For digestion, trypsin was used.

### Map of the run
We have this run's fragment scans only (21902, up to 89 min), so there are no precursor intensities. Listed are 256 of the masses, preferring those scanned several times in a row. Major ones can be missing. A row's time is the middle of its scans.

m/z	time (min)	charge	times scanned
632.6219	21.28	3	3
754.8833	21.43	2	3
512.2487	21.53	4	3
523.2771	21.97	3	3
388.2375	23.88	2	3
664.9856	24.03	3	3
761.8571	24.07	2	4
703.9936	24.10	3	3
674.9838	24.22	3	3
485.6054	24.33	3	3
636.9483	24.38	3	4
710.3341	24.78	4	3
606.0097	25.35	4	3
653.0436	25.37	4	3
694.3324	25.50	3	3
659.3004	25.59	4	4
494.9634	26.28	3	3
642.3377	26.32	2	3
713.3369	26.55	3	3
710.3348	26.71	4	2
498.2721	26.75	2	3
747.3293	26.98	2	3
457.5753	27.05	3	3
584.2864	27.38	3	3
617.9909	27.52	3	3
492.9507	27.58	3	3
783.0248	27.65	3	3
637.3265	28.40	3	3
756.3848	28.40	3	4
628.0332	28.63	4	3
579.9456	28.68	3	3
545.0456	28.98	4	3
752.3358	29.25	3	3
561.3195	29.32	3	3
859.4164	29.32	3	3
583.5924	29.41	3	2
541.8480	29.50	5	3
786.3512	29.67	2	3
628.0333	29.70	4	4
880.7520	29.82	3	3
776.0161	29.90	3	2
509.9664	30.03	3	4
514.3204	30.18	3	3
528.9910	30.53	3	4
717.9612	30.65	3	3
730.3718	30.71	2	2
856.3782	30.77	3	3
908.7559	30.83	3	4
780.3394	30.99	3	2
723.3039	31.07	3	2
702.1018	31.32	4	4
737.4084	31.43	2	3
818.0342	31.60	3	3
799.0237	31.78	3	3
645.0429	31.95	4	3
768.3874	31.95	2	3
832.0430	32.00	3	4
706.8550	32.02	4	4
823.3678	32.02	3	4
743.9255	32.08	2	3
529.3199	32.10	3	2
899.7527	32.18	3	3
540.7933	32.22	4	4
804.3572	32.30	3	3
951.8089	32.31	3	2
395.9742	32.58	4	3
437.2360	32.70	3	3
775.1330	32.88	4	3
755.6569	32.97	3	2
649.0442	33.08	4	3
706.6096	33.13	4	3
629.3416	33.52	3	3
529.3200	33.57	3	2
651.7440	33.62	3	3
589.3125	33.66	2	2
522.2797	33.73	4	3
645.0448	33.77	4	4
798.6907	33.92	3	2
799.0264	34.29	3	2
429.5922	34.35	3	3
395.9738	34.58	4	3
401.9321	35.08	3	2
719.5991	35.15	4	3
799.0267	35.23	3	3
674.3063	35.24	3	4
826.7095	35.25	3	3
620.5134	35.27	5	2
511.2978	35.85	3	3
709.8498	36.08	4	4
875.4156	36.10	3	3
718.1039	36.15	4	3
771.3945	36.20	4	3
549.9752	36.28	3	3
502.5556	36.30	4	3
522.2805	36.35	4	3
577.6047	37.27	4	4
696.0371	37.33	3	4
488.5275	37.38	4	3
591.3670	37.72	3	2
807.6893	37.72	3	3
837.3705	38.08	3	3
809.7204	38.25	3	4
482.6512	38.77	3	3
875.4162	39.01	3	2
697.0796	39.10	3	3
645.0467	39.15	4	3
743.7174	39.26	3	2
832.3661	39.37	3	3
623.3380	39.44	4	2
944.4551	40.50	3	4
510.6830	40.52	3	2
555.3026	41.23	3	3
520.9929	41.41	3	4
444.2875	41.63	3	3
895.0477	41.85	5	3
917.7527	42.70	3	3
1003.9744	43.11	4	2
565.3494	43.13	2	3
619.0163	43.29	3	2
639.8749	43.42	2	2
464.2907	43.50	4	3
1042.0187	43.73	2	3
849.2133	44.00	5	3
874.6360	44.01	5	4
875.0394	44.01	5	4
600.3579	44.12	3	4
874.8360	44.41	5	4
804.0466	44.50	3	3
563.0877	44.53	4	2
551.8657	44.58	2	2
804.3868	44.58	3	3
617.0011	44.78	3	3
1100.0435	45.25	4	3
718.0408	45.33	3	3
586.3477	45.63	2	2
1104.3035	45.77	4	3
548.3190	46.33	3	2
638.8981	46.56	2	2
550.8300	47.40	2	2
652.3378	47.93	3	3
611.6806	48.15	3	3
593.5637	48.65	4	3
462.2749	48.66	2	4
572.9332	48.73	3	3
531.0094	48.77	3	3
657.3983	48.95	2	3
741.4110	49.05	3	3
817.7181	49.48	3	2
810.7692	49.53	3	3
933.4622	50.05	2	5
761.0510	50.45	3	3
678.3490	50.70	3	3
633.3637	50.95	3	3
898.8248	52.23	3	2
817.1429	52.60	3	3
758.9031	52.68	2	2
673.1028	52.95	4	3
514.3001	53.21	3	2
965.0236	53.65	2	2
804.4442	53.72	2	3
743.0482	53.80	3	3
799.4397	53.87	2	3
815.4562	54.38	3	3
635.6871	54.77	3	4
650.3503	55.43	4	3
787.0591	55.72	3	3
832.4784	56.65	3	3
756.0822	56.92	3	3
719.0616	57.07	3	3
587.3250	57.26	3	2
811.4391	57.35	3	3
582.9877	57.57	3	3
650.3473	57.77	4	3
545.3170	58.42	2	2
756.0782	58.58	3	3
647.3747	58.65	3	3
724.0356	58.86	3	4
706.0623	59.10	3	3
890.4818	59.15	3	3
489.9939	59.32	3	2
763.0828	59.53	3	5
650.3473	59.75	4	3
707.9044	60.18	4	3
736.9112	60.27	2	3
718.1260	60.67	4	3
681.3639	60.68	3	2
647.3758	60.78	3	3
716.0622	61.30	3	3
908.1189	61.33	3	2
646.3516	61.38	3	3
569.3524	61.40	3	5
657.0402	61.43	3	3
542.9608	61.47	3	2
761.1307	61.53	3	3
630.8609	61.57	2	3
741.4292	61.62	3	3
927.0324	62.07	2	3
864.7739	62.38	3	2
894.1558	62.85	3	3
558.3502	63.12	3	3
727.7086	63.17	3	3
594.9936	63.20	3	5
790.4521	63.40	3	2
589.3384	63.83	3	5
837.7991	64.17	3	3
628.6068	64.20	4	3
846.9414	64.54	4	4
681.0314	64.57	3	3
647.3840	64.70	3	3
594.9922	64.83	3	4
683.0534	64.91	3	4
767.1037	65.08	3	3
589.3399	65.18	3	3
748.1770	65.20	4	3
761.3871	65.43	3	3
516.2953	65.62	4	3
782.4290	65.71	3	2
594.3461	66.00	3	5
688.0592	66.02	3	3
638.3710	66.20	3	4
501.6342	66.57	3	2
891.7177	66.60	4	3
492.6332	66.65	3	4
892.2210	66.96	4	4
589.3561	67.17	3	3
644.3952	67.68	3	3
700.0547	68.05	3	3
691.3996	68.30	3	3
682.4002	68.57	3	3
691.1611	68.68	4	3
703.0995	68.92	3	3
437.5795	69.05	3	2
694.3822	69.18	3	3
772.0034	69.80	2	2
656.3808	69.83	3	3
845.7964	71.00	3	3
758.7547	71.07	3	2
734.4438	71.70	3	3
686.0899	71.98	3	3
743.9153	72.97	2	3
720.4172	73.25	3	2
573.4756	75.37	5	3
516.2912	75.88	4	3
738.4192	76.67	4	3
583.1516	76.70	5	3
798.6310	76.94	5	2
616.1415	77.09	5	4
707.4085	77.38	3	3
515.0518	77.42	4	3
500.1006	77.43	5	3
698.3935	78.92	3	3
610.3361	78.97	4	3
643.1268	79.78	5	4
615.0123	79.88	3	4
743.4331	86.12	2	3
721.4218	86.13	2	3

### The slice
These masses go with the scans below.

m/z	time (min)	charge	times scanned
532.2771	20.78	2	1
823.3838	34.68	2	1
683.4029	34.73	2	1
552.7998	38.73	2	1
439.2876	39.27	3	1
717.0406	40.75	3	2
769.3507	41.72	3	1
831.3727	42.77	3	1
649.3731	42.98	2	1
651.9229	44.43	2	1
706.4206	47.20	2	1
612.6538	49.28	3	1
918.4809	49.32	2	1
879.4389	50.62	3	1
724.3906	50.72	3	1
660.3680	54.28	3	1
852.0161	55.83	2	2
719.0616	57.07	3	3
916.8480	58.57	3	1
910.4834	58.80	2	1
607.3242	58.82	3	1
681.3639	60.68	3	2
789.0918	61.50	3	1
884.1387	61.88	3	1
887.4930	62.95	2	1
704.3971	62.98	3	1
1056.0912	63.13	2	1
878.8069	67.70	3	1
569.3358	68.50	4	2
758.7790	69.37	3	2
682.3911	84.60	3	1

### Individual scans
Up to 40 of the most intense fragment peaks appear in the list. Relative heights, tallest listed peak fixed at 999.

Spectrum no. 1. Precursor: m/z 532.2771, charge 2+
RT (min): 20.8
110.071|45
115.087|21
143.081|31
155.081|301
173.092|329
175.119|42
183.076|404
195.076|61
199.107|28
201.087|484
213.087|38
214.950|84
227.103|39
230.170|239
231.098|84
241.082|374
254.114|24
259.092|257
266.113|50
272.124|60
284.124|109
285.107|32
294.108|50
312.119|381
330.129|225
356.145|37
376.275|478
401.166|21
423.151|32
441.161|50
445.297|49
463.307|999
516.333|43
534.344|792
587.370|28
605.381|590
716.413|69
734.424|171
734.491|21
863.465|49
Potential peptides: unknown

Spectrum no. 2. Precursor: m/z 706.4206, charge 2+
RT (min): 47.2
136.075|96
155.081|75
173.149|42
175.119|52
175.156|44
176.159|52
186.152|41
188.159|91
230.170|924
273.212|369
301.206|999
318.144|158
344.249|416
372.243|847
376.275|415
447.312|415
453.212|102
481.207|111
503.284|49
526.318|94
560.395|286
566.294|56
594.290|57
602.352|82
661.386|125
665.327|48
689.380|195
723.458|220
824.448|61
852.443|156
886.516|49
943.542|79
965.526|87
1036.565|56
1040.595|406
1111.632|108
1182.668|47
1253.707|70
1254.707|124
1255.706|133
Potential peptides: {"[TMT6plex]-AAPGYYLAK[TMT6plex]": "very strong, 99%"}
Fragment ions: 376.275 is y1+; 447.312 is y2+; 560.395 is y3+; 723.458 is y4+; 886.516 is y5+; 943.542 is y6+; 1040.595 is y7+; 1111.632 is y8+; 301.206 is b1+; 372.243 is b2+; 526.318 is b4+; 689.380 is b5+; 852.443 is b6+; 965.526 is b7+; 1036.565 is b8+; 273.212 is a1+; 344.249 is a2+; 661.386 is a5+; 824.448 is a6+; 155.081 is internal PG; 318.144 is internal PGY; 481.207 is internal PGYY; 594.290 is internal PGYYL; 665.327 is internal PGYYLA; 136.075 is immonium Y; 230.170 is intact tag

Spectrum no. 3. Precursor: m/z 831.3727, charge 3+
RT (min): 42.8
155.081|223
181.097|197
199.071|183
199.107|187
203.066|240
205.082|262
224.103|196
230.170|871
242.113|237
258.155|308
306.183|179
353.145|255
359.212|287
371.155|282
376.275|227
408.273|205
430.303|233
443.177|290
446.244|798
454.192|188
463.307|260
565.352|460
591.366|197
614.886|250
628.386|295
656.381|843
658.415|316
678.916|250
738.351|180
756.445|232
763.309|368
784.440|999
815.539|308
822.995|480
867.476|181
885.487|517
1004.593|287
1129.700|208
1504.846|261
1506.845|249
Potential peptides: {"[TMT6plex]-ESPLQTPTEDGSEEPGSETSDA": "strong, 90%"}
Fragment ions: 205.082 is y2+; 763.309 is y8+; 359.212 is b1+; 446.244 is b2+; 656.381 is b4+; 784.440 is b5+; 885.487 is b6+; 867.476 is b6-H2O+; 628.386 is a4+; 756.445 is a5+; 224.103 is internal PGS-H2O; 242.113 is internal PGS; 371.155 is internal EPGS; 443.177 is internal PTED; 230.170 is intact tag

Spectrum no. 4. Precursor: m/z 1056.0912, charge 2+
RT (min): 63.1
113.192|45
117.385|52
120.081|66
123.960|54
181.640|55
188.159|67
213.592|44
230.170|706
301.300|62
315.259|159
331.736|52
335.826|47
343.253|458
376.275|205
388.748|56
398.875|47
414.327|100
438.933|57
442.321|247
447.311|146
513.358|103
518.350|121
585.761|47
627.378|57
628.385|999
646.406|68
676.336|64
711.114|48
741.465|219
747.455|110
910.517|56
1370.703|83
Potential peptides: {"[TMT6plex]-LVADLPESFYTQAAK[TMT6plex]": "very strong, 99%"}
Fragment ions: 376.275 is y1+; 447.311 is y2+; 518.350 is y3+; 646.406 is y4+; 747.455 is y5+; 910.517 is y6+; 1370.703 is y10+; 343.253 is b1+; 442.321 is b2+; 513.358 is b3+; 628.385 is b4+; 741.465 is b5+; 315.259 is a1+; 414.327 is a2+; 120.081 is immonium F; 230.170 is intact tag

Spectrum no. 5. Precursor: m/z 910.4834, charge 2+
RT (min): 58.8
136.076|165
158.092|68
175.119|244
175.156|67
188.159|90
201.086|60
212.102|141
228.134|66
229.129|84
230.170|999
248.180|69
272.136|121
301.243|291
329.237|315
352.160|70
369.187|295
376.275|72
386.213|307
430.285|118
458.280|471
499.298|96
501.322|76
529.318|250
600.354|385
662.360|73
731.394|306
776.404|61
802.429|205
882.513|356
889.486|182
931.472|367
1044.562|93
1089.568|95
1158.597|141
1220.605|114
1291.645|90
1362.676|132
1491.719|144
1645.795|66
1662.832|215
Potential peptides: {"[TMT6plex]-VEAAMAELNYIPNR": "very strong, 99%"}
Fragment ions: 175.119 is y1+; 386.213 is y3+; 499.298 is y4+; 662.360 is y5+; 776.404 is y6+; 889.486 is y7+; 1089.568 is y9+; 1220.605 is y10+; 1291.645 is y11+; 1362.676 is y12+; 1491.719 is y13+; 329.237 is b1+; 458.280 is b2+; 529.318 is b3+; 600.354 is b4+; 731.394 is b5+; 802.429 is b6+; 931.472 is b7+; 1044.562 is b8+; 1158.597 is b9+; 158.092 is y1-NH3+; 272.136 is y2-NH3+; 369.187 is y3-NH3+; 301.243 is a1+; 430.285 is a2+; 501.322 is a3+; 201.086 is internal EA; 212.102 is internal PN; 228.134 is internal LN; 136.076 is immonium Y; 230.170 is intact tag

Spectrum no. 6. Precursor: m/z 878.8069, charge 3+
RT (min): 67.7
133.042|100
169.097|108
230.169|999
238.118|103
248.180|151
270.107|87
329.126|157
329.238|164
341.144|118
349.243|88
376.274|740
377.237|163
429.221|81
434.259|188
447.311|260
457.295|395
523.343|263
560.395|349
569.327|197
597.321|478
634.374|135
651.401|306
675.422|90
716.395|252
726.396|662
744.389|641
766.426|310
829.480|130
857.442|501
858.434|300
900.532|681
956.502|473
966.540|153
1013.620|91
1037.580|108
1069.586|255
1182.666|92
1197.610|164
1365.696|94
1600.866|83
Potential peptides: {"[TMT6plex]-VQPGDMVLLSPAC[Carbamidomethyl]ASLDQFK[TMT6plex]": "very strong, 99%"}
Fragment ions: 376.274 is y1+; 523.343 is y2+; 651.401 is y3+; 766.426 is y4+; 966.540 is y6+; 1037.580 is y7+; 1197.610 is y8+; 1365.696 is y10+; 329.238 is b1+; 457.295 is b2+; 726.396 is b5+; 857.442 is b6+; 956.502 is b7+; 1069.586 is b8+; 1182.666 is b9+; 634.374 is y3-NH3+; 169.097 is internal PA; 270.107 is internal PGD; 329.126 is internal PAC[Carbamidomethyl]; 133.042 is immonium C(cam); 230.169 is intact tag

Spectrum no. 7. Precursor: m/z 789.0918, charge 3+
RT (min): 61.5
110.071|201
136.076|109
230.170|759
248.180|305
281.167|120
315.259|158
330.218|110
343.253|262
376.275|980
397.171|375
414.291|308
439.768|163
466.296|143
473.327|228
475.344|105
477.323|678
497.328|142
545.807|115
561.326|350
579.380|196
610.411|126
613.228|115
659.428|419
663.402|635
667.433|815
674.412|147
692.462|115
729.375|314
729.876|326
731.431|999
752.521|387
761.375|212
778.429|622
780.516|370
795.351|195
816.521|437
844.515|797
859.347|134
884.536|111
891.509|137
Potential peptides: {"[TMT6plex]-IAM[Oxidation]LGIPPSDM[Oxidation]SIDWTK[TMT6plex]": "very strong, 99%"}
Fragment ions: 376.275 is y1+; 477.323 is y2+; 663.402 is y3+; 778.429 is y4+; 891.509 is y5+; 761.375 is y11++; 343.253 is b1+; 414.291 is b2+; 561.326 is b3+; 674.412 is b4+; 731.431 is b5+; 844.515 is b6+; 729.375 is y11-CH4SO++; 497.328 is b3-CH4SO+; 610.411 is b4-CH4SO+; 667.433 is b5-CH4SO+; 780.516 is b6-CH4SO+; 315.259 is a1+; 816.521 is a6+; 397.171 is internal PPSD; 230.170 is intact tag; 729.876 is y11-CH4SO++ isotope

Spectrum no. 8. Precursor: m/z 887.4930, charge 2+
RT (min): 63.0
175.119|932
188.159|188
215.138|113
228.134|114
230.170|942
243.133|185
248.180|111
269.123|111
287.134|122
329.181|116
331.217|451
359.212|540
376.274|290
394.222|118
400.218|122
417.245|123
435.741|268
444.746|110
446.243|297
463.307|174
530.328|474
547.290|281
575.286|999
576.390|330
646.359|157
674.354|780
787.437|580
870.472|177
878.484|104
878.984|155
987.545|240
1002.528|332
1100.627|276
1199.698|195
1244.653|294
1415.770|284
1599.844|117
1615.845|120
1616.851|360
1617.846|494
Potential peptides: {"[TMT6plex]-ESEVLTNLEILER": "very strong, 99%"}
Fragment ions: 175.119 is y1+; 417.245 is y3+; 530.328 is y4+; 987.545 is y8+; 1100.627 is y9+; 1199.698 is y10+; 1415.770 is y12+; 359.212 is b1+; 446.243 is b2+; 575.286 is b3+; 674.354 is b4+; 787.437 is b5+; 1002.528 is b7+; 1244.653 is b9+; 287.134 is y2-NH3+; 400.218 is y3-NH3+; 870.472 is b6-H2O+; 331.217 is a1+; 547.290 is a3+; 646.359 is a4+; 878.484 is p-H2O++; 878.984 is p-NH3++; 215.138 is internal LT; 228.134 is internal NL; 243.133 is internal LE; 329.181 is internal LTN; 230.170 is intact tag

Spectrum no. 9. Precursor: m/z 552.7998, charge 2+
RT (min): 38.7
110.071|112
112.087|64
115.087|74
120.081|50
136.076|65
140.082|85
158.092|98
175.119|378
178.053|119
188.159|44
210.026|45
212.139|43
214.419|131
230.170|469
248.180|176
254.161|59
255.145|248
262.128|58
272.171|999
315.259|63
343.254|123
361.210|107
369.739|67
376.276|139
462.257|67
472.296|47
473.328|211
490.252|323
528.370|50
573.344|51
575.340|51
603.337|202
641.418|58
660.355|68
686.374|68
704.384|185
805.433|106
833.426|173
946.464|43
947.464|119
Potential peptides: {"[TMT6plex]-MEITEPR": "very strong, 99%"}
Fragment ions: 175.119 is y1+; 272.171 is y2+; 361.210 is b1+; 490.252 is b2+; 603.337 is b3+; 704.384 is b4+; 833.426 is b5+; 158.092 is y1-NH3+; 254.161 is y2-H2O+; 255.145 is y2-NH3+; 686.374 is b4-H2O+; 462.257 is a2+; 575.340 is a3+; 805.433 is a5+; 112.087 is immonium R-NH3; 230.170 is intact tag

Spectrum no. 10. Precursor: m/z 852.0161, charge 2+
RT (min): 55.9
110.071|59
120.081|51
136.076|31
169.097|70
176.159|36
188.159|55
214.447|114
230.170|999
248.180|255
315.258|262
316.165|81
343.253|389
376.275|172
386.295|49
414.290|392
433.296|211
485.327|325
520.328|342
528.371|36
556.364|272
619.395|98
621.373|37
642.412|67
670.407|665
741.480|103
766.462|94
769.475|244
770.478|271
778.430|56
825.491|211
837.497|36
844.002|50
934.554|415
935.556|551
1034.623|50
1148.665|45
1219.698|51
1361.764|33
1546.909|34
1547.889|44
Potential peptides: {"[TMT6plex]-IAAANVPAFVSGK[TMT6plex]": "very strong, 99%"}
Fragment ions: 376.275 is y1+; 433.296 is y2+; 520.328 is y3+; 619.395 is y4+; 766.462 is y5+; 837.497 is y6+; 934.554 is y7+; 343.253 is b1+; 414.290 is b2+; 485.327 is b3+; 556.364 is b4+; 670.407 is b5+; 769.475 is b6+; 315.258 is a1+; 386.295 is a2+; 528.371 is a4+; 642.412 is a5+; 741.480 is a6+; 169.097 is internal PA; 316.165 is internal PAF; 120.081 is immonium F; 230.170 is intact tag

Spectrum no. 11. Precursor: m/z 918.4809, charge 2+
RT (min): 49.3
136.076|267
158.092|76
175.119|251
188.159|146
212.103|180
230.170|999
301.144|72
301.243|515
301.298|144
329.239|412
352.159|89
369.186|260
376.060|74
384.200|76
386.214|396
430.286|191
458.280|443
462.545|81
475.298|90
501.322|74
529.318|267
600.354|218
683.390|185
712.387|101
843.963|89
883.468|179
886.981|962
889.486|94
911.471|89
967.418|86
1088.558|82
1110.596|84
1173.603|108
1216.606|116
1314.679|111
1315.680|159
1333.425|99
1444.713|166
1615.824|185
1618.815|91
Against scan 5, this peptide measures about 16.00 Da heavier. Recurring here: scan 5's b1+, b2+, b3+, b4+, y1+, y3+ and y7+.
Potential peptides: {"[TMT6plex]-VEAAM[Oxidation]AELNYIPNR": "very strong, 99%"}
Fragment ions: 175.119 is y1+; 386.214 is y3+; 889.486 is y7+; 329.239 is b1+; 458.280 is b2+; 529.318 is b3+; 600.354 is b4+; 158.092 is y1-NH3+; 369.186 is y3-NH3+; 1314.679 is y12-CH4SO+; 683.390 is b5-CH4SO+; 883.468 is b7-CH4SO+; 1110.596 is b9-CH4SO+; 301.243 is a1+; 430.286 is a2+; 501.322 is a3+; 212.103 is internal PN; 136.076 is immonium Y; 230.170 is intact tag; 1315.680 is y12-CH4SO+ isotope

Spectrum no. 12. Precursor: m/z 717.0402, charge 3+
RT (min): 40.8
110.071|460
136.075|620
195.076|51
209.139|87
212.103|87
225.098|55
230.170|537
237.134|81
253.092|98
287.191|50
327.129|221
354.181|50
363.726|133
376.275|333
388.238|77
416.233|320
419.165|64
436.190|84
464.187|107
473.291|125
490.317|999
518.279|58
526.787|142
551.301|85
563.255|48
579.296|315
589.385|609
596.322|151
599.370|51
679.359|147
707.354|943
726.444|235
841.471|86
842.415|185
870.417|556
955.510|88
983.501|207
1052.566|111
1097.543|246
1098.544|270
Potential peptides: {"[TMT6plex]-GEYQYLNPNDHVNK[TMT6plex]": "very strong, 99%"}
Fragment ions: 376.275 is y1+; 490.317 is y2+; 589.385 is y3+; 726.444 is y4+; 363.726 is y4++; 841.471 is y5+; 955.510 is y6+; 1052.566 is y7+; 526.787 is y7++; 287.191 is b1+; 416.233 is b2+; 579.296 is b3+; 707.354 is b4+; 870.417 is b5+; 983.501 is b6+; 1097.543 is b7+; 473.291 is y2-NH3+; 388.238 is a2+; 551.301 is a3+; 679.359 is a4+; 209.139 is internal HV-CO; 212.103 is internal NP; 225.098 is internal DH-CO; 237.134 is internal HV; 253.092 is internal DH; 327.129 is internal PND; 464.187 is internal PNDH; 563.255 is internal PNDHV; 110.071 is immonium H; 136.075 is immonium Y; 230.170 is intact tag; 1098.544 is b7+ isotope

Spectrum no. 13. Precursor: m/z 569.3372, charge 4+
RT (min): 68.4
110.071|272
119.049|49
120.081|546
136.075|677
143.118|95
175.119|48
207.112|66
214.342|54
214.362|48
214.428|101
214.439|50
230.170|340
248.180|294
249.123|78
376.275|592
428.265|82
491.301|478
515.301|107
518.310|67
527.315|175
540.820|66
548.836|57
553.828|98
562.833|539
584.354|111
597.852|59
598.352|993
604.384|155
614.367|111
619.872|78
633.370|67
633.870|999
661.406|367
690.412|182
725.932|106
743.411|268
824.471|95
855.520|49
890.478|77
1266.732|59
Potential peptides: {"[TMT6plex]-RIINEPTAAALAYGLDK[TMT6plex]": "weak, 50%", "[TMT6plex]-RIINEPTAAAIAYGLDK[TMT6plex]": "weak, 50%"}
The I/L forms fit the peaks equally well.
Fragment ions (best match): 376.275 is y1+; 491.301 is y2+; 604.384 is y3+; 661.406 is y4+; 824.471 is y5+; 855.520 is b5+; 428.265 is b5++; 527.315 is b7++; 562.833 is b8++; 598.352 is b9++; 1266.732 is b10+; 633.870 is b10++; 690.412 is b11++; 725.932 is b12++; 518.310 is b7-H2O++; 553.828 is b8-H2O++; 136.075 is immonium Y; 230.170 is intact tag

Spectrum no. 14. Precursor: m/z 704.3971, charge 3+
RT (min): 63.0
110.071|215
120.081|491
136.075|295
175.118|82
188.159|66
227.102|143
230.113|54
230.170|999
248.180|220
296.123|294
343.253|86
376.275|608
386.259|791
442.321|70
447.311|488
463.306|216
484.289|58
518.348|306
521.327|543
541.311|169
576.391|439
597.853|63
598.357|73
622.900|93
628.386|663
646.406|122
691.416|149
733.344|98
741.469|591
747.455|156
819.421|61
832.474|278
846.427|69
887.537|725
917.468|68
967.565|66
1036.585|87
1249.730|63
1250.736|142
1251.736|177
Same neutral mass as scan 4, at another charge and at about the same time. The peaks in common include that scan's b2+, b4+, b5+, y1+, y2+, y3+, y4+ and y5+.
Potential peptides: {"[TMT6plex]-LVADLPESFYTQAAK[TMT6plex]": "very strong, 99%"}
Fragment ions: 376.275 is y1+; 447.311 is y2+; 518.348 is y3+; 646.406 is y4+; 747.455 is y5+; 343.253 is b1+; 442.321 is b2+; 628.386 is b4+; 741.469 is b5+; 967.565 is b7+; 1036.585 is b8-H2O+; 120.081 is immonium F; 136.075 is immonium Y; 230.170 is intact tag

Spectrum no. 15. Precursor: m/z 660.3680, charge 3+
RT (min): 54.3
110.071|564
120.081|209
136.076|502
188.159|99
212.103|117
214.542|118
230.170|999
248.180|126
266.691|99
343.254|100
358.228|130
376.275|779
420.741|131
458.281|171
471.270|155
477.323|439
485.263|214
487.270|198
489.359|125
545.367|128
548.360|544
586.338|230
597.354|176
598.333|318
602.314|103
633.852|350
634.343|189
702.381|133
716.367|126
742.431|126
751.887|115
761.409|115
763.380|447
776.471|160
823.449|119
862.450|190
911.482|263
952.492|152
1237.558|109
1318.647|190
Potential peptides: {"[TMT6plex]-IDRPEEYADIATK[TMT6plex]": "very strong, 99%"}
Fragment ions: 376.275 is y1+; 477.323 is y2+; 548.360 is y3+; 776.471 is y5+; 761.409 is y11++; 343.254 is b1+; 458.281 is b2+; 420.741 is b5++; 485.263 is b6++; 602.314 is b8++; 1318.647 is b9+; 716.367 is b10++; 751.887 is b11++; 597.354 is b3-NH3+; 823.449 is b5-NH3+; 952.492 is b6-NH3+; 136.076 is immonium Y; 230.170 is intact tag
Probable co-eluting peptide: [TMT6plex]-QEFEVMEDHAGTYGLGDRK[TMT6plex]/4 at m/z 660.83, with 487.270 is b2+; 634.343 is b3+; 763.380 is b4+; 862.450 is b5+; 1237.558 is b8+

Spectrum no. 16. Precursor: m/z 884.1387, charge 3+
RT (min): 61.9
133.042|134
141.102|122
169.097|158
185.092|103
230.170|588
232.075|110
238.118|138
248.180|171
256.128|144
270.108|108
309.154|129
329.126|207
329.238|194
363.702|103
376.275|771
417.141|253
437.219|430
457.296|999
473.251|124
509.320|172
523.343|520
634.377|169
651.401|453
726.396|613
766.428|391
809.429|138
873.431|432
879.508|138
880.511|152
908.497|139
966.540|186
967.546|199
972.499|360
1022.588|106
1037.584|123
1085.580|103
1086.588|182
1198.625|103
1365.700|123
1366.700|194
Against scan 6, the neutral mass is about 16.00 Da heavier. The peaks in common include scan 6's b5+, y1+, y2+, y3+, y4+, y6+, y7+ and y10+. Shifted by that mass: that scan's b6+ to 873.431, b7+ to 972.499, b8+ to 1085.580.
Potential peptides: {"[TMT6plex]-VQPGDM[Oxidation]VLLSPAC[Carbamidomethyl]ASLDQFK[TMT6plex]": "very strong, 99%"}
Fragment ions: 376.275 is y1+; 523.343 is y2+; 651.401 is y3+; 766.428 is y4+; 879.508 is y5+; 966.540 is y6+; 1037.584 is y7+; 1365.700 is y10+; 329.238 is b1+; 457.296 is b2+; 726.396 is b5+; 873.431 is b6+; 972.499 is b7+; 1085.580 is b8+; 634.377 is y3-NH3+; 809.429 is b6-CH4SO+; 908.497 is b7-CH4SO+; 141.102 is internal PA-CO; 169.097 is internal PA; 185.092 is internal SP; 232.075 is internal AC[Carbamidomethyl]; 238.118 is internal SPA-H2O; 256.128 is internal SPA; 270.108 is internal PGD; 329.126 is internal PAC[Carbamidomethyl]; 417.141 is internal PGDM[Oxidation]; 133.042 is immonium C(cam); 230.170 is intact tag; 880.511 is y5+ isotope; 967.546 is y6+ isotope; 1366.700 is y10+ isotope

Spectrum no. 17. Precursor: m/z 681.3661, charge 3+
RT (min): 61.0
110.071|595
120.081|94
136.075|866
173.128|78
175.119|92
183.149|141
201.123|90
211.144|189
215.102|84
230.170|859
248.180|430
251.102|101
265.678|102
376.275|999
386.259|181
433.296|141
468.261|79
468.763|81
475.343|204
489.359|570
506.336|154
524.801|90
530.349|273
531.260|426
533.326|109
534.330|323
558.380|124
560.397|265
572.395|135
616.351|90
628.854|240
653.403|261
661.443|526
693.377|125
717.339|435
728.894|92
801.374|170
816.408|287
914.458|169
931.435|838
Potential peptides: {"[TMT6plex]-DADWVDYSTVTALK[TMT6plex]": "very strong, 99%"}
Fragment ions: 376.275 is y1+; 489.359 is y2+; 560.397 is y3+; 661.443 is y4+; 531.260 is b3+; 717.339 is b4+; 816.408 is b5+; 931.435 is b6+; 173.128 is internal TV-CO; 201.123 is internal TV; 215.102 is internal VD; 251.102 is internal YS; 136.075 is immonium Y; 230.170 is intact tag

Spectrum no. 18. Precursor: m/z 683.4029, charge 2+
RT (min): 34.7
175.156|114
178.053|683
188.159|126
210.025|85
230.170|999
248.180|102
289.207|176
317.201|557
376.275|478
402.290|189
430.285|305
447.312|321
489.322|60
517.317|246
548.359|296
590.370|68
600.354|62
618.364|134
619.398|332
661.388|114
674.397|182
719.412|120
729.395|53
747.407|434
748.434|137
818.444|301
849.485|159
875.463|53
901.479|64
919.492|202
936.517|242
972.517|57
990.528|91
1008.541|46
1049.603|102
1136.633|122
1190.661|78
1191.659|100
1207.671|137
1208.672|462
Potential peptides: {"[TMT6plex]-SLSTEATAK[TMT6plex]": "very strong, 99%"}
Fragment ions: 376.275 is y1+; 447.312 is y2+; 548.359 is y3+; 619.398 is y4+; 748.434 is y5+; 849.485 is y6+; 936.517 is y7+; 1049.603 is y8+; 317.201 is b1+; 430.285 is b2+; 517.317 is b3+; 618.364 is b4+; 747.407 is b5+; 818.444 is b6+; 919.492 is b7+; 990.528 is b8+; 600.354 is b4-H2O+; 729.395 is b5-H2O+; 901.479 is b7-H2O+; 972.517 is b8-H2O+; 289.207 is a1+; 402.290 is a2+; 489.322 is a3+; 590.370 is a4+; 719.412 is a5+; 674.397 is p-H2O++; 230.170 is intact tag

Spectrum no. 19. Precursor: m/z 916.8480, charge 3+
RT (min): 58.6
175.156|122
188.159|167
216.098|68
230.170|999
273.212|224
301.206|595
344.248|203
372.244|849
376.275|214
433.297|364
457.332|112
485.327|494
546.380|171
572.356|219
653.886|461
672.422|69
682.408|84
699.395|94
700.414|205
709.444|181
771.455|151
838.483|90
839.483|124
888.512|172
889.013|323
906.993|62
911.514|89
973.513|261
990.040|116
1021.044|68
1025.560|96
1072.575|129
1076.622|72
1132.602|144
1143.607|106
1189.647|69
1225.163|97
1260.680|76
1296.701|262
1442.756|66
Potential peptides: {"[TMT6plex]-AAISQASDVAALDNVRVEYLGK[TMT6plex]": "very strong, 99%"}
Fragment ions: 376.275 is y1+; 433.297 is y2+; 546.380 is y3+; 709.444 is y4+; 838.483 is y5+; 653.886 is y9++; 888.512 is y14++; 1132.602 is y19++; 301.206 is b1+; 372.244 is b2+; 485.327 is b3+; 572.356 is b4+; 700.414 is b5+; 771.455 is b6+; 973.513 is b8+; 1072.575 is b9+; 1143.607 is b10+; 1442.756 is b13+; 1076.622 is y7-NH3+; 682.408 is b5-H2O+; 273.212 is a1+; 344.248 is a2+; 457.332 is a3+; 672.422 is a5+; 216.098 is internal SQ; 230.170 is intact tag; 889.013 is y14++ isotope

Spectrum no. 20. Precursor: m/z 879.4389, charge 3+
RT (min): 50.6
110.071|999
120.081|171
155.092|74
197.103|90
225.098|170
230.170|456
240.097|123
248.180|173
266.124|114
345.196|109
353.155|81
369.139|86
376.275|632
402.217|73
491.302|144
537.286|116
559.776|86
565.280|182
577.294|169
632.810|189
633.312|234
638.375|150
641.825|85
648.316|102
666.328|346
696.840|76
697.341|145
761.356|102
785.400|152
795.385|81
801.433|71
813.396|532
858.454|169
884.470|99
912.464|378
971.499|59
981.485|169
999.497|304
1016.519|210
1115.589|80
Potential peptides: {"[TMT6plex]-DGYTFVSHQQEVGTGYFDK[TMT6plex]": "very strong, 99%"}
Fragment ions: 376.275 is y1+; 491.302 is y2+; 638.375 is y3+; 801.433 is y4+; 858.454 is y5+; 1016.519 is y7+; 1115.589 is y8+; 345.196 is b1+; 402.217 is b2+; 565.280 is b3+; 666.328 is b4+; 813.396 is b5+; 912.464 is b6+; 999.497 is b7+; 632.810 is b9++; 696.840 is b10++; 761.356 is b11++; 648.316 is b4-H2O+; 795.385 is b5-H2O+; 981.485 is b7-H2O+; 559.776 is b8-H2O++; 537.286 is a3+; 785.400 is a5+; 884.470 is a6+; 971.499 is a7+; 197.103 is internal SH-CO; 225.098 is internal SH; 266.124 is internal HQ; 353.155 is internal SHQ; 110.071 is immonium H; 120.081 is immonium F; 230.170 is intact tag; 633.312 is b9++ isotope

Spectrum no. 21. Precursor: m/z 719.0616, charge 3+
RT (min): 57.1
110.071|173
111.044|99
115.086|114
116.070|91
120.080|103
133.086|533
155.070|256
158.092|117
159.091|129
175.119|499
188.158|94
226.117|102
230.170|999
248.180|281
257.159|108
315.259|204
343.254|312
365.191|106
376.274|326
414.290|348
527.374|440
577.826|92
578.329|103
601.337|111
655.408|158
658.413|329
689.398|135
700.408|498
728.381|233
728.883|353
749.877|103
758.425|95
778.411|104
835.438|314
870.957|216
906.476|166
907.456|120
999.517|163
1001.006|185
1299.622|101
Potential peptides: {"[TMT6plex]-LALMPQRDWDVNAAAVR": "very strong, 99%"}
Fragment ions: 175.119 is y1+; 601.337 is y6+; 700.408 is y7+; 343.254 is b1+; 414.290 is b2+; 527.374 is b3+; 658.413 is b4+; 577.826 is b8++; 728.381 is b10++; 158.092 is y1-NH3+; 257.159 is y2-NH3+; 315.259 is a1+; 159.091 is immonium W; 230.170 is intact tag; 578.329 is b8++ isotope; 728.883 is b10++ isotope

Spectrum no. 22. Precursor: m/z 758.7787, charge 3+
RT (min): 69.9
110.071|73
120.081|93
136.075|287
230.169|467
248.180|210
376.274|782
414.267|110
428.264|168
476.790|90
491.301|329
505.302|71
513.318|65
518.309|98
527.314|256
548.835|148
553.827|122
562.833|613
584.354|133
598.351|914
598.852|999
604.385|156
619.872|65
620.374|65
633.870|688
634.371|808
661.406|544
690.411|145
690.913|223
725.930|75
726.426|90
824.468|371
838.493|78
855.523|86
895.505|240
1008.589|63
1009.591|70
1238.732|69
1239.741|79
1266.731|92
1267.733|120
Potential peptides: {"[TMT6plex]-RIINEPTAAALAYGLDK[TMT6plex]": "weak, 50%", "[TMT6plex]-RIINEPTAAAIAYGLDK[TMT6plex]": "weak, 50%"}
The I/L forms fit the peaks equally well.
Fragment ions (best match): 376.274 is y1+; 491.301 is y2+; 604.385 is y3+; 661.406 is y4+; 824.468 is y5+; 895.505 is y6+; 1008.589 is y7+; 855.523 is b5+; 428.264 is b5++; 476.790 is b6++; 527.314 is b7++; 562.833 is b8++; 598.351 is b9++; 1266.731 is b10+; 633.870 is b10++; 690.411 is b11++; 725.930 is b12++; 838.493 is b5-NH3+; 518.309 is b7-H2O++; 553.827 is b8-H2O++; 1238.732 is a10+; 136.075 is immonium Y; 230.169 is intact tag; 598.852 is b9++ isotope; 634.371 is b10++ isotope; 690.913 is b11++ isotope; 726.426 is b12++ isotope; 1009.591 is y7+ isotope; 1239.741 is a10+ isotope; 1267.733 is b10+ isotope

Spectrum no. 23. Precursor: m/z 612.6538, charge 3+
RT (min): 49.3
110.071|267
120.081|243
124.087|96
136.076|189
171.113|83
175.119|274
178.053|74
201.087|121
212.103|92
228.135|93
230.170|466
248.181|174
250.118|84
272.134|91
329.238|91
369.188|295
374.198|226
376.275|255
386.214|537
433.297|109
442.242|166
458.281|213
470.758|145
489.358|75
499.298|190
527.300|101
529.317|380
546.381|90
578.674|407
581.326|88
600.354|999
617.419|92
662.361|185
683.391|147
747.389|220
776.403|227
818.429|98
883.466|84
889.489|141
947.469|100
The same neutral mass as scan 11, at another charge and at about the same time. Recurring here: scan 11's b1+, b2+, b3+, b4+, y1+, y3+ and y7+.
Potential peptides: {"[TMT6plex]-VEAAM[Oxidation]AELNYIPNR": "very strong, 99%"}
Fragment ions: 175.119 is y1+; 386.214 is y3+; 499.298 is y4+; 662.361 is y5+; 776.403 is y6+; 889.489 is y7+; 329.238 is b1+; 458.281 is b2+; 529.317 is b3+; 600.354 is b4+; 747.389 is b5+; 818.429 is b6+; 947.469 is b7+; 272.134 is y2-NH3+; 369.188 is y3-NH3+; 683.391 is b5-CH4SO+; 883.466 is b7-CH4SO+; 201.087 is internal EA; 212.103 is internal PN; 228.135 is internal LN; 136.076 is immonium Y; 230.170 is intact tag

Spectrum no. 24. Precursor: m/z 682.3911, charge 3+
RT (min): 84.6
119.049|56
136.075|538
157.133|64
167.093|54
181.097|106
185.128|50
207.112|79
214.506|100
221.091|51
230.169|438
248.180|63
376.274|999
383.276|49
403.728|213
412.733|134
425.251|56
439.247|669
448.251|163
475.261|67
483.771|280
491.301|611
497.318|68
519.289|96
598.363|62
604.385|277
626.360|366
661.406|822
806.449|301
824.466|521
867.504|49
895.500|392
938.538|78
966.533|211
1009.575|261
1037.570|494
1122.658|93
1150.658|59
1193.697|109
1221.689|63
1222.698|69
Potential peptides: {"RIINEPTAAALAYGLDK[TMT6plex]": "moderate, 75%", "RIINEPTAAAIAYGLDK[TMT6plex]": "very weak, 20%"}
The I/L forms fit the peaks equally well.
Fragment ions (best match): 376.274 is y1+; 491.301 is y2+; 604.385 is y3+; 661.406 is y4+; 383.276 is b3+; 497.318 is b4+; 626.360 is b5+; 824.466 is b7+; 412.733 is b7++; 895.500 is b8+; 448.251 is b8++; 966.533 is b9+; 483.771 is b9++; 1037.570 is b10+; 519.289 is b10++; 1150.658 is b11+; 1221.689 is b12+; 806.449 is b7-H2O+; 403.728 is b7-H2O++; 439.247 is b8-H2O++; 475.261 is b9-NH3++; 598.363 is a5+; 867.504 is a8+; 938.538 is a9+; 1009.575 is a10+; 1122.658 is a11+; 1193.697 is a12+; 157.133 is internal AL-CO; 185.128 is internal AL; 221.091 is internal YG; 136.075 is immonium Y; 230.169 is intact tag; 1222.698 is b12+ isotope

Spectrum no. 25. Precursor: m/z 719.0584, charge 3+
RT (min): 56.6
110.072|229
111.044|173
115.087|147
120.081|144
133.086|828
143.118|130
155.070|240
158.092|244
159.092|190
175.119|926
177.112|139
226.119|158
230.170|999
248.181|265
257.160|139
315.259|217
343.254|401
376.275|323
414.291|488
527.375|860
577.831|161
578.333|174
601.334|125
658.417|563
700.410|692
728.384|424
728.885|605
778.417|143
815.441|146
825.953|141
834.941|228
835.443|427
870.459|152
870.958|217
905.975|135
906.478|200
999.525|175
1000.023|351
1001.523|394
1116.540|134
Same precursor as scan 21 and at about the same time. Shared peaks include that scan's b1+, b2+, b3+, b4+, b8++, b10++, y1+ and y7+.
Potential peptides: {"[TMT6plex]-LALMPQRDWDVNAAAVR": "very strong, 99%"}
Fragment ions: 175.119 is y1+; 700.410 is y7+; 815.441 is y8+; 1001.523 is y9+; 1116.540 is y10+; 343.254 is b1+; 414.291 is b2+; 527.375 is b3+; 658.417 is b4+; 577.831 is b8++; 728.384 is b10++; 834.941 is b12++; 870.459 is b13++; 905.975 is b14++; 158.092 is y1-NH3+; 257.160 is y2-NH3+; 315.259 is a1+; 226.119 is internal PQ; 159.092 is immonium W; 230.170 is intact tag; 578.333 is b8++ isotope; 728.885 is b10++ isotope; 835.443 is b12++ isotope; 870.958 is b13++ isotope; 906.478 is b14++ isotope

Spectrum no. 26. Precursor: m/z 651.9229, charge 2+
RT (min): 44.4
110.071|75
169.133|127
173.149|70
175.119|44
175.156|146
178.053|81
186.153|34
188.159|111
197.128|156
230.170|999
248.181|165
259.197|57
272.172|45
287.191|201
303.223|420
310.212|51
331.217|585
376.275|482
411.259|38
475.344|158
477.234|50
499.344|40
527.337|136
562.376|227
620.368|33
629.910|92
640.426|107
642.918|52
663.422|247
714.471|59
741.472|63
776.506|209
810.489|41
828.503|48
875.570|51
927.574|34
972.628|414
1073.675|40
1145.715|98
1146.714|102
Potential peptides: {"[TMT6plex]-TPVLTSVK[TMT6plex]": "very strong, 99%"}
Fragment ions: 376.275 is y1+; 475.344 is y2+; 562.376 is y3+; 663.422 is y4+; 776.506 is y5+; 875.570 is y6+; 972.628 is y7+; 331.217 is b1+; 527.337 is b3+; 640.426 is b4+; 741.472 is b5+; 828.503 is b6+; 927.574 is b7+; 810.489 is b6-H2O+; 303.223 is a1+; 499.344 is a3+; 642.918 is p-H2O++; 169.133 is internal PV-CO; 197.128 is internal PV; 310.212 is internal PVL; 411.259 is internal PVLT; 230.170 is intact tag

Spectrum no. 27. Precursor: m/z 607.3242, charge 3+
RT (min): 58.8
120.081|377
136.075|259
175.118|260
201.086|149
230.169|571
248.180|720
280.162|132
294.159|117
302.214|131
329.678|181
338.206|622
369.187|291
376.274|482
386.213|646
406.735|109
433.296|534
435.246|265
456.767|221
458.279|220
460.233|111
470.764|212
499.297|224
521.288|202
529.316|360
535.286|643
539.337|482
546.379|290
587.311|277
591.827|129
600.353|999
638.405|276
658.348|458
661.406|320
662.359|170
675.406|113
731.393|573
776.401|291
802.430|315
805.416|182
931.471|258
Same neutral mass as scan 5, in a different charge state and at about the same time. Shared peaks include scan 5's b5+, b6+, b7+, y1+, y3+, y4+, y5+ and y6+.
Potential peptides: {"[TMT6plex]-VEAAMAELNYIPNR": "very strong, 99%"}
Fragment ions: 175.118 is y1+; 386.213 is y3+; 499.297 is y4+; 662.359 is y5+; 776.401 is y6+; 458.279 is b2+; 529.316 is b3+; 600.353 is b4+; 731.393 is b5+; 802.430 is b6+; 931.471 is b7+; 369.187 is y3-NH3+; 136.075 is immonium Y; 230.169 is intact tag

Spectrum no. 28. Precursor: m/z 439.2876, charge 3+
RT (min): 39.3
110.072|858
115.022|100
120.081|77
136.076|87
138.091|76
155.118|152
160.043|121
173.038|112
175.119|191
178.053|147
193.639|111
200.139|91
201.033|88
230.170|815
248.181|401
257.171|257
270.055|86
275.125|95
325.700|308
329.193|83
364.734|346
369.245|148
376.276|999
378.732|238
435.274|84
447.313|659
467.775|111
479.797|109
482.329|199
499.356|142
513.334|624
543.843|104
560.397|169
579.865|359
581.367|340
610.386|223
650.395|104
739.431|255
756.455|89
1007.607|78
Potential peptides: {"[TMT6plex]-RLQELAK[TMT6plex]": "very strong, 99%"}
Fragment ions: 376.276 is y1+; 447.313 is y2+; 560.397 is y3+; 193.639 is b1++; 499.356 is b2+; 756.455 is b4+; 378.732 is b4++; 435.274 is b5++; 482.329 is b2-NH3+; 610.386 is b3-NH3+; 739.431 is b4-NH3+; 230.170 is intact tag

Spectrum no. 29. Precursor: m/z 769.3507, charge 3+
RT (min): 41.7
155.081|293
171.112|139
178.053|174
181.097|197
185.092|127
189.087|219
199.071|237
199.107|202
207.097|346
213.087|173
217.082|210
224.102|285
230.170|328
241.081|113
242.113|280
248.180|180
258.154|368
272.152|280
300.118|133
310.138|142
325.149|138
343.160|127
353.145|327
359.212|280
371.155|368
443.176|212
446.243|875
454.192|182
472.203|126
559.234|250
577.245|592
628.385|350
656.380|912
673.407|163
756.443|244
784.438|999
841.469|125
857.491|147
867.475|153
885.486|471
Compared with scan 3, the neutral mass is about 186.07 Da lighter. Shared peaks include that scan's b1+, b2+, b4+, b5+ and b6+. Moved by the same mass: that scan's y8+ to 577.245 (y6+ here).
Potential peptides: {"[TMT6plex]-ESPLQTPTEDGSEEPGSETS": "strong, 90%"}
Fragment ions: 207.097 is y2+; 577.245 is y6+; 359.212 is b1+; 446.243 is b2+; 656.380 is b4+; 784.438 is b5+; 885.486 is b6+; 189.087 is y2-H2O+; 559.234 is y6-H2O+; 867.475 is b6-H2O+; 628.385 is a4+; 756.443 is a5+; 857.491 is a6+; 155.081 is internal PG; 171.112 is internal TP-CO; 181.097 is internal TP-H2O; 185.092 is internal SP; 199.071 is internal SE-H2O; 199.107 is internal TP; 217.082 is internal SE; 224.102 is internal PGS-H2O; 242.113 is internal PGS; 371.155 is internal EPGS; 443.176 is internal PTED; 472.203 is internal PGSET; 230.170 is intact tag

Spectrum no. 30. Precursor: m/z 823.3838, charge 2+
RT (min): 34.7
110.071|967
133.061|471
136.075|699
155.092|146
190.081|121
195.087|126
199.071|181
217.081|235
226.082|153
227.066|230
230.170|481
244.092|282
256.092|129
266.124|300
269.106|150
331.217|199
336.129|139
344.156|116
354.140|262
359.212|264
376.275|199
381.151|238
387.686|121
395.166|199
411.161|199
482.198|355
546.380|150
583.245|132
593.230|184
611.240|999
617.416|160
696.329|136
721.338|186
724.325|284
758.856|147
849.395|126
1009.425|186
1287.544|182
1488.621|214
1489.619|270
Potential peptides: {"[TMT6plex]-ETC[Carbamidomethyl]TAGC[Carbamidomethyl]IYRGE": "strong, 90%"}
Fragment ions: 1287.544 is y11+; 359.212 is b1+; 721.338 is b4+; 849.395 is b6+; 1009.425 is b7+; 344.156 is y3-NH3+; 331.217 is a1+; 136.075 is immonium Y; 230.170 is intact tag

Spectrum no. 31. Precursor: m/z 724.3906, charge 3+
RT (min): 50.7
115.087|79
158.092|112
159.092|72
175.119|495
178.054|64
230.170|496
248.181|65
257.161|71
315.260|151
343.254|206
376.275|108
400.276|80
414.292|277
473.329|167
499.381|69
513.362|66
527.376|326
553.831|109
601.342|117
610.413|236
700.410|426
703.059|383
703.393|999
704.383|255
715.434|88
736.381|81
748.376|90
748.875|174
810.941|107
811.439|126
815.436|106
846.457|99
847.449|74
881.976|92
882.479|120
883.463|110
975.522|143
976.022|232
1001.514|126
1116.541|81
Against scan 21, the neutral mass is about 15.99 Da heavier. The peaks in common include scan 21's b1+, b2+, b3+, y1+, y6+ and y7+. Moved by the same mass, divided by the ion's charge: scan 21's b10++ to 736.381.
Potential peptides: {"[TMT6plex]-LALM[Oxidation]PQRDWDVNAAAVR": "very strong, 99%"}
Fragment ions: 175.119 is y1+; 601.342 is y6+; 700.410 is y7+; 815.436 is y8+; 1001.514 is y9+; 1116.541 is y10+; 343.254 is b1+; 414.292 is b2+; 527.376 is b3+; 736.381 is b10++; 158.092 is y1-NH3+; 257.161 is y2-NH3+; 610.413 is b4-CH4SO+; 315.260 is a1+; 499.381 is a3+; 703.059 is p-CH4SO+++; 159.092 is immonium W; 230.170 is intact tag

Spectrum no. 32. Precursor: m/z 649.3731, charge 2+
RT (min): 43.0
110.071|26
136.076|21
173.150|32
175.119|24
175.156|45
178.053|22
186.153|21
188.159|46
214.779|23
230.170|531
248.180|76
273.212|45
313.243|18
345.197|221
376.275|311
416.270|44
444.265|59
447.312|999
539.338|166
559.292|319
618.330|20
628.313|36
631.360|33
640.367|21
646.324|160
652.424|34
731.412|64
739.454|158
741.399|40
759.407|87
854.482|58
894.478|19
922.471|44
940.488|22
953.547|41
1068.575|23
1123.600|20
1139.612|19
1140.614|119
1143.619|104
Potential peptides: {"[TMT6plex]-DVDSIYK[TMT6plex]": "very strong, 99%"}
Fragment ions: 376.275 is y1+; 539.338 is y2+; 652.424 is y3+; 739.454 is y4+; 854.482 is y5+; 953.547 is y6+; 345.197 is b1+; 444.265 is b2+; 559.292 is b3+; 646.324 is b4+; 759.407 is b5+; 922.471 is b6+; 628.313 is b4-H2O+; 741.399 is b5-H2O+; 416.270 is a2+; 618.330 is a4+; 731.412 is a5+; 894.478 is a6+; 640.367 is p-H2O++; 136.076 is immonium Y; 230.170 is intact tag

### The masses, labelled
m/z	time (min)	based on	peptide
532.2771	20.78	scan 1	not assigned
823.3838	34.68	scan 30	[TMT6plex]-ETC[Carbamidomethyl]TAGC[Carbamidomethyl]IYRGE
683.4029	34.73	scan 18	[TMT6plex]-SLSTEATAK[TMT6plex]
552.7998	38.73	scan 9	[TMT6plex]-MEITEPR
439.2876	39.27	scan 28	[TMT6plex]-RLQELAK[TMT6plex]
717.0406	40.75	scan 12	[TMT6plex]-GEYQYLNPNDHVNK[TMT6plex]
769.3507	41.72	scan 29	[TMT6plex]-ESPLQTPTEDGSEEPGSETS
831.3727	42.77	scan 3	[TMT6plex]-ESPLQTPTEDGSEEPGSETSDA
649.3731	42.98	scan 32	[TMT6plex]-DVDSIYK[TMT6plex]
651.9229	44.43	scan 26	[TMT6plex]-TPVLTSVK[TMT6plex]
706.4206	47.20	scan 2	[TMT6plex]-AAPGYYLAK[TMT6plex]
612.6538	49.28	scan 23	[TMT6plex]-VEAAM[Oxidation]AELNYIPNR
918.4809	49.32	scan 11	[TMT6plex]-VEAAM[Oxidation]AELNYIPNR
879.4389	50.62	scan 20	[TMT6plex]-DGYTFVSHQQEVGTGYFDK[TMT6plex]
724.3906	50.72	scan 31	[TMT6plex]-LALM[Oxidation]PQRDWDVNAAAVR
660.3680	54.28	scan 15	[TMT6plex]-IDRPEEYADIATK[TMT6plex]
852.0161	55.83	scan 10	[TMT6plex]-IAAANVPAFVSGK[TMT6plex]
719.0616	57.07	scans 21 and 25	[TMT6plex]-LALMPQRDWDVNAAAVR
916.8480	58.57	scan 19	[TMT6plex]-AAISQASDVAALDNVRVEYLGK[TMT6plex]
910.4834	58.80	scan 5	[TMT6plex]-VEAAMAELNYIPNR
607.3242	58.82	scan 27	[TMT6plex]-VEAAMAELNYIPNR
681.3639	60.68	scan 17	[TMT6plex]-DADWVDYSTVTALK[TMT6plex]
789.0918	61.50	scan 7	[TMT6plex]-IAM[Oxidation]LGIPPSDM[Oxidation]SIDWTK[TMT6plex]
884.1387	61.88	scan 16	[TMT6plex]-VQPGDM[Oxidation]VLLSPAC[Carbamidomethyl]ASLDQFK[TMT6plex]
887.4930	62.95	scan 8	[TMT6plex]-ESEVLTNLEILER
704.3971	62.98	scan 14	[TMT6plex]-LVADLPESFYTQAAK[TMT6plex]
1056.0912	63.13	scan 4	[TMT6plex]-LVADLPESFYTQAAK[TMT6plex]
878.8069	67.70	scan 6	[TMT6plex]-VQPGDMVLLSPAC[Carbamidomethyl]ASLDQFK[TMT6plex]
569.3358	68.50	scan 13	[TMT6plex]-RIINEPTAAALAYGLDK[TMT6plex] (I or L uncertain)
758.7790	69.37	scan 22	[TMT6plex]-RIINEPTAAALAYGLDK[TMT6plex] (I or L uncertain)
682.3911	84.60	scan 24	RIINEPTAAALAYGLDK[TMT6plex] (I or L uncertain)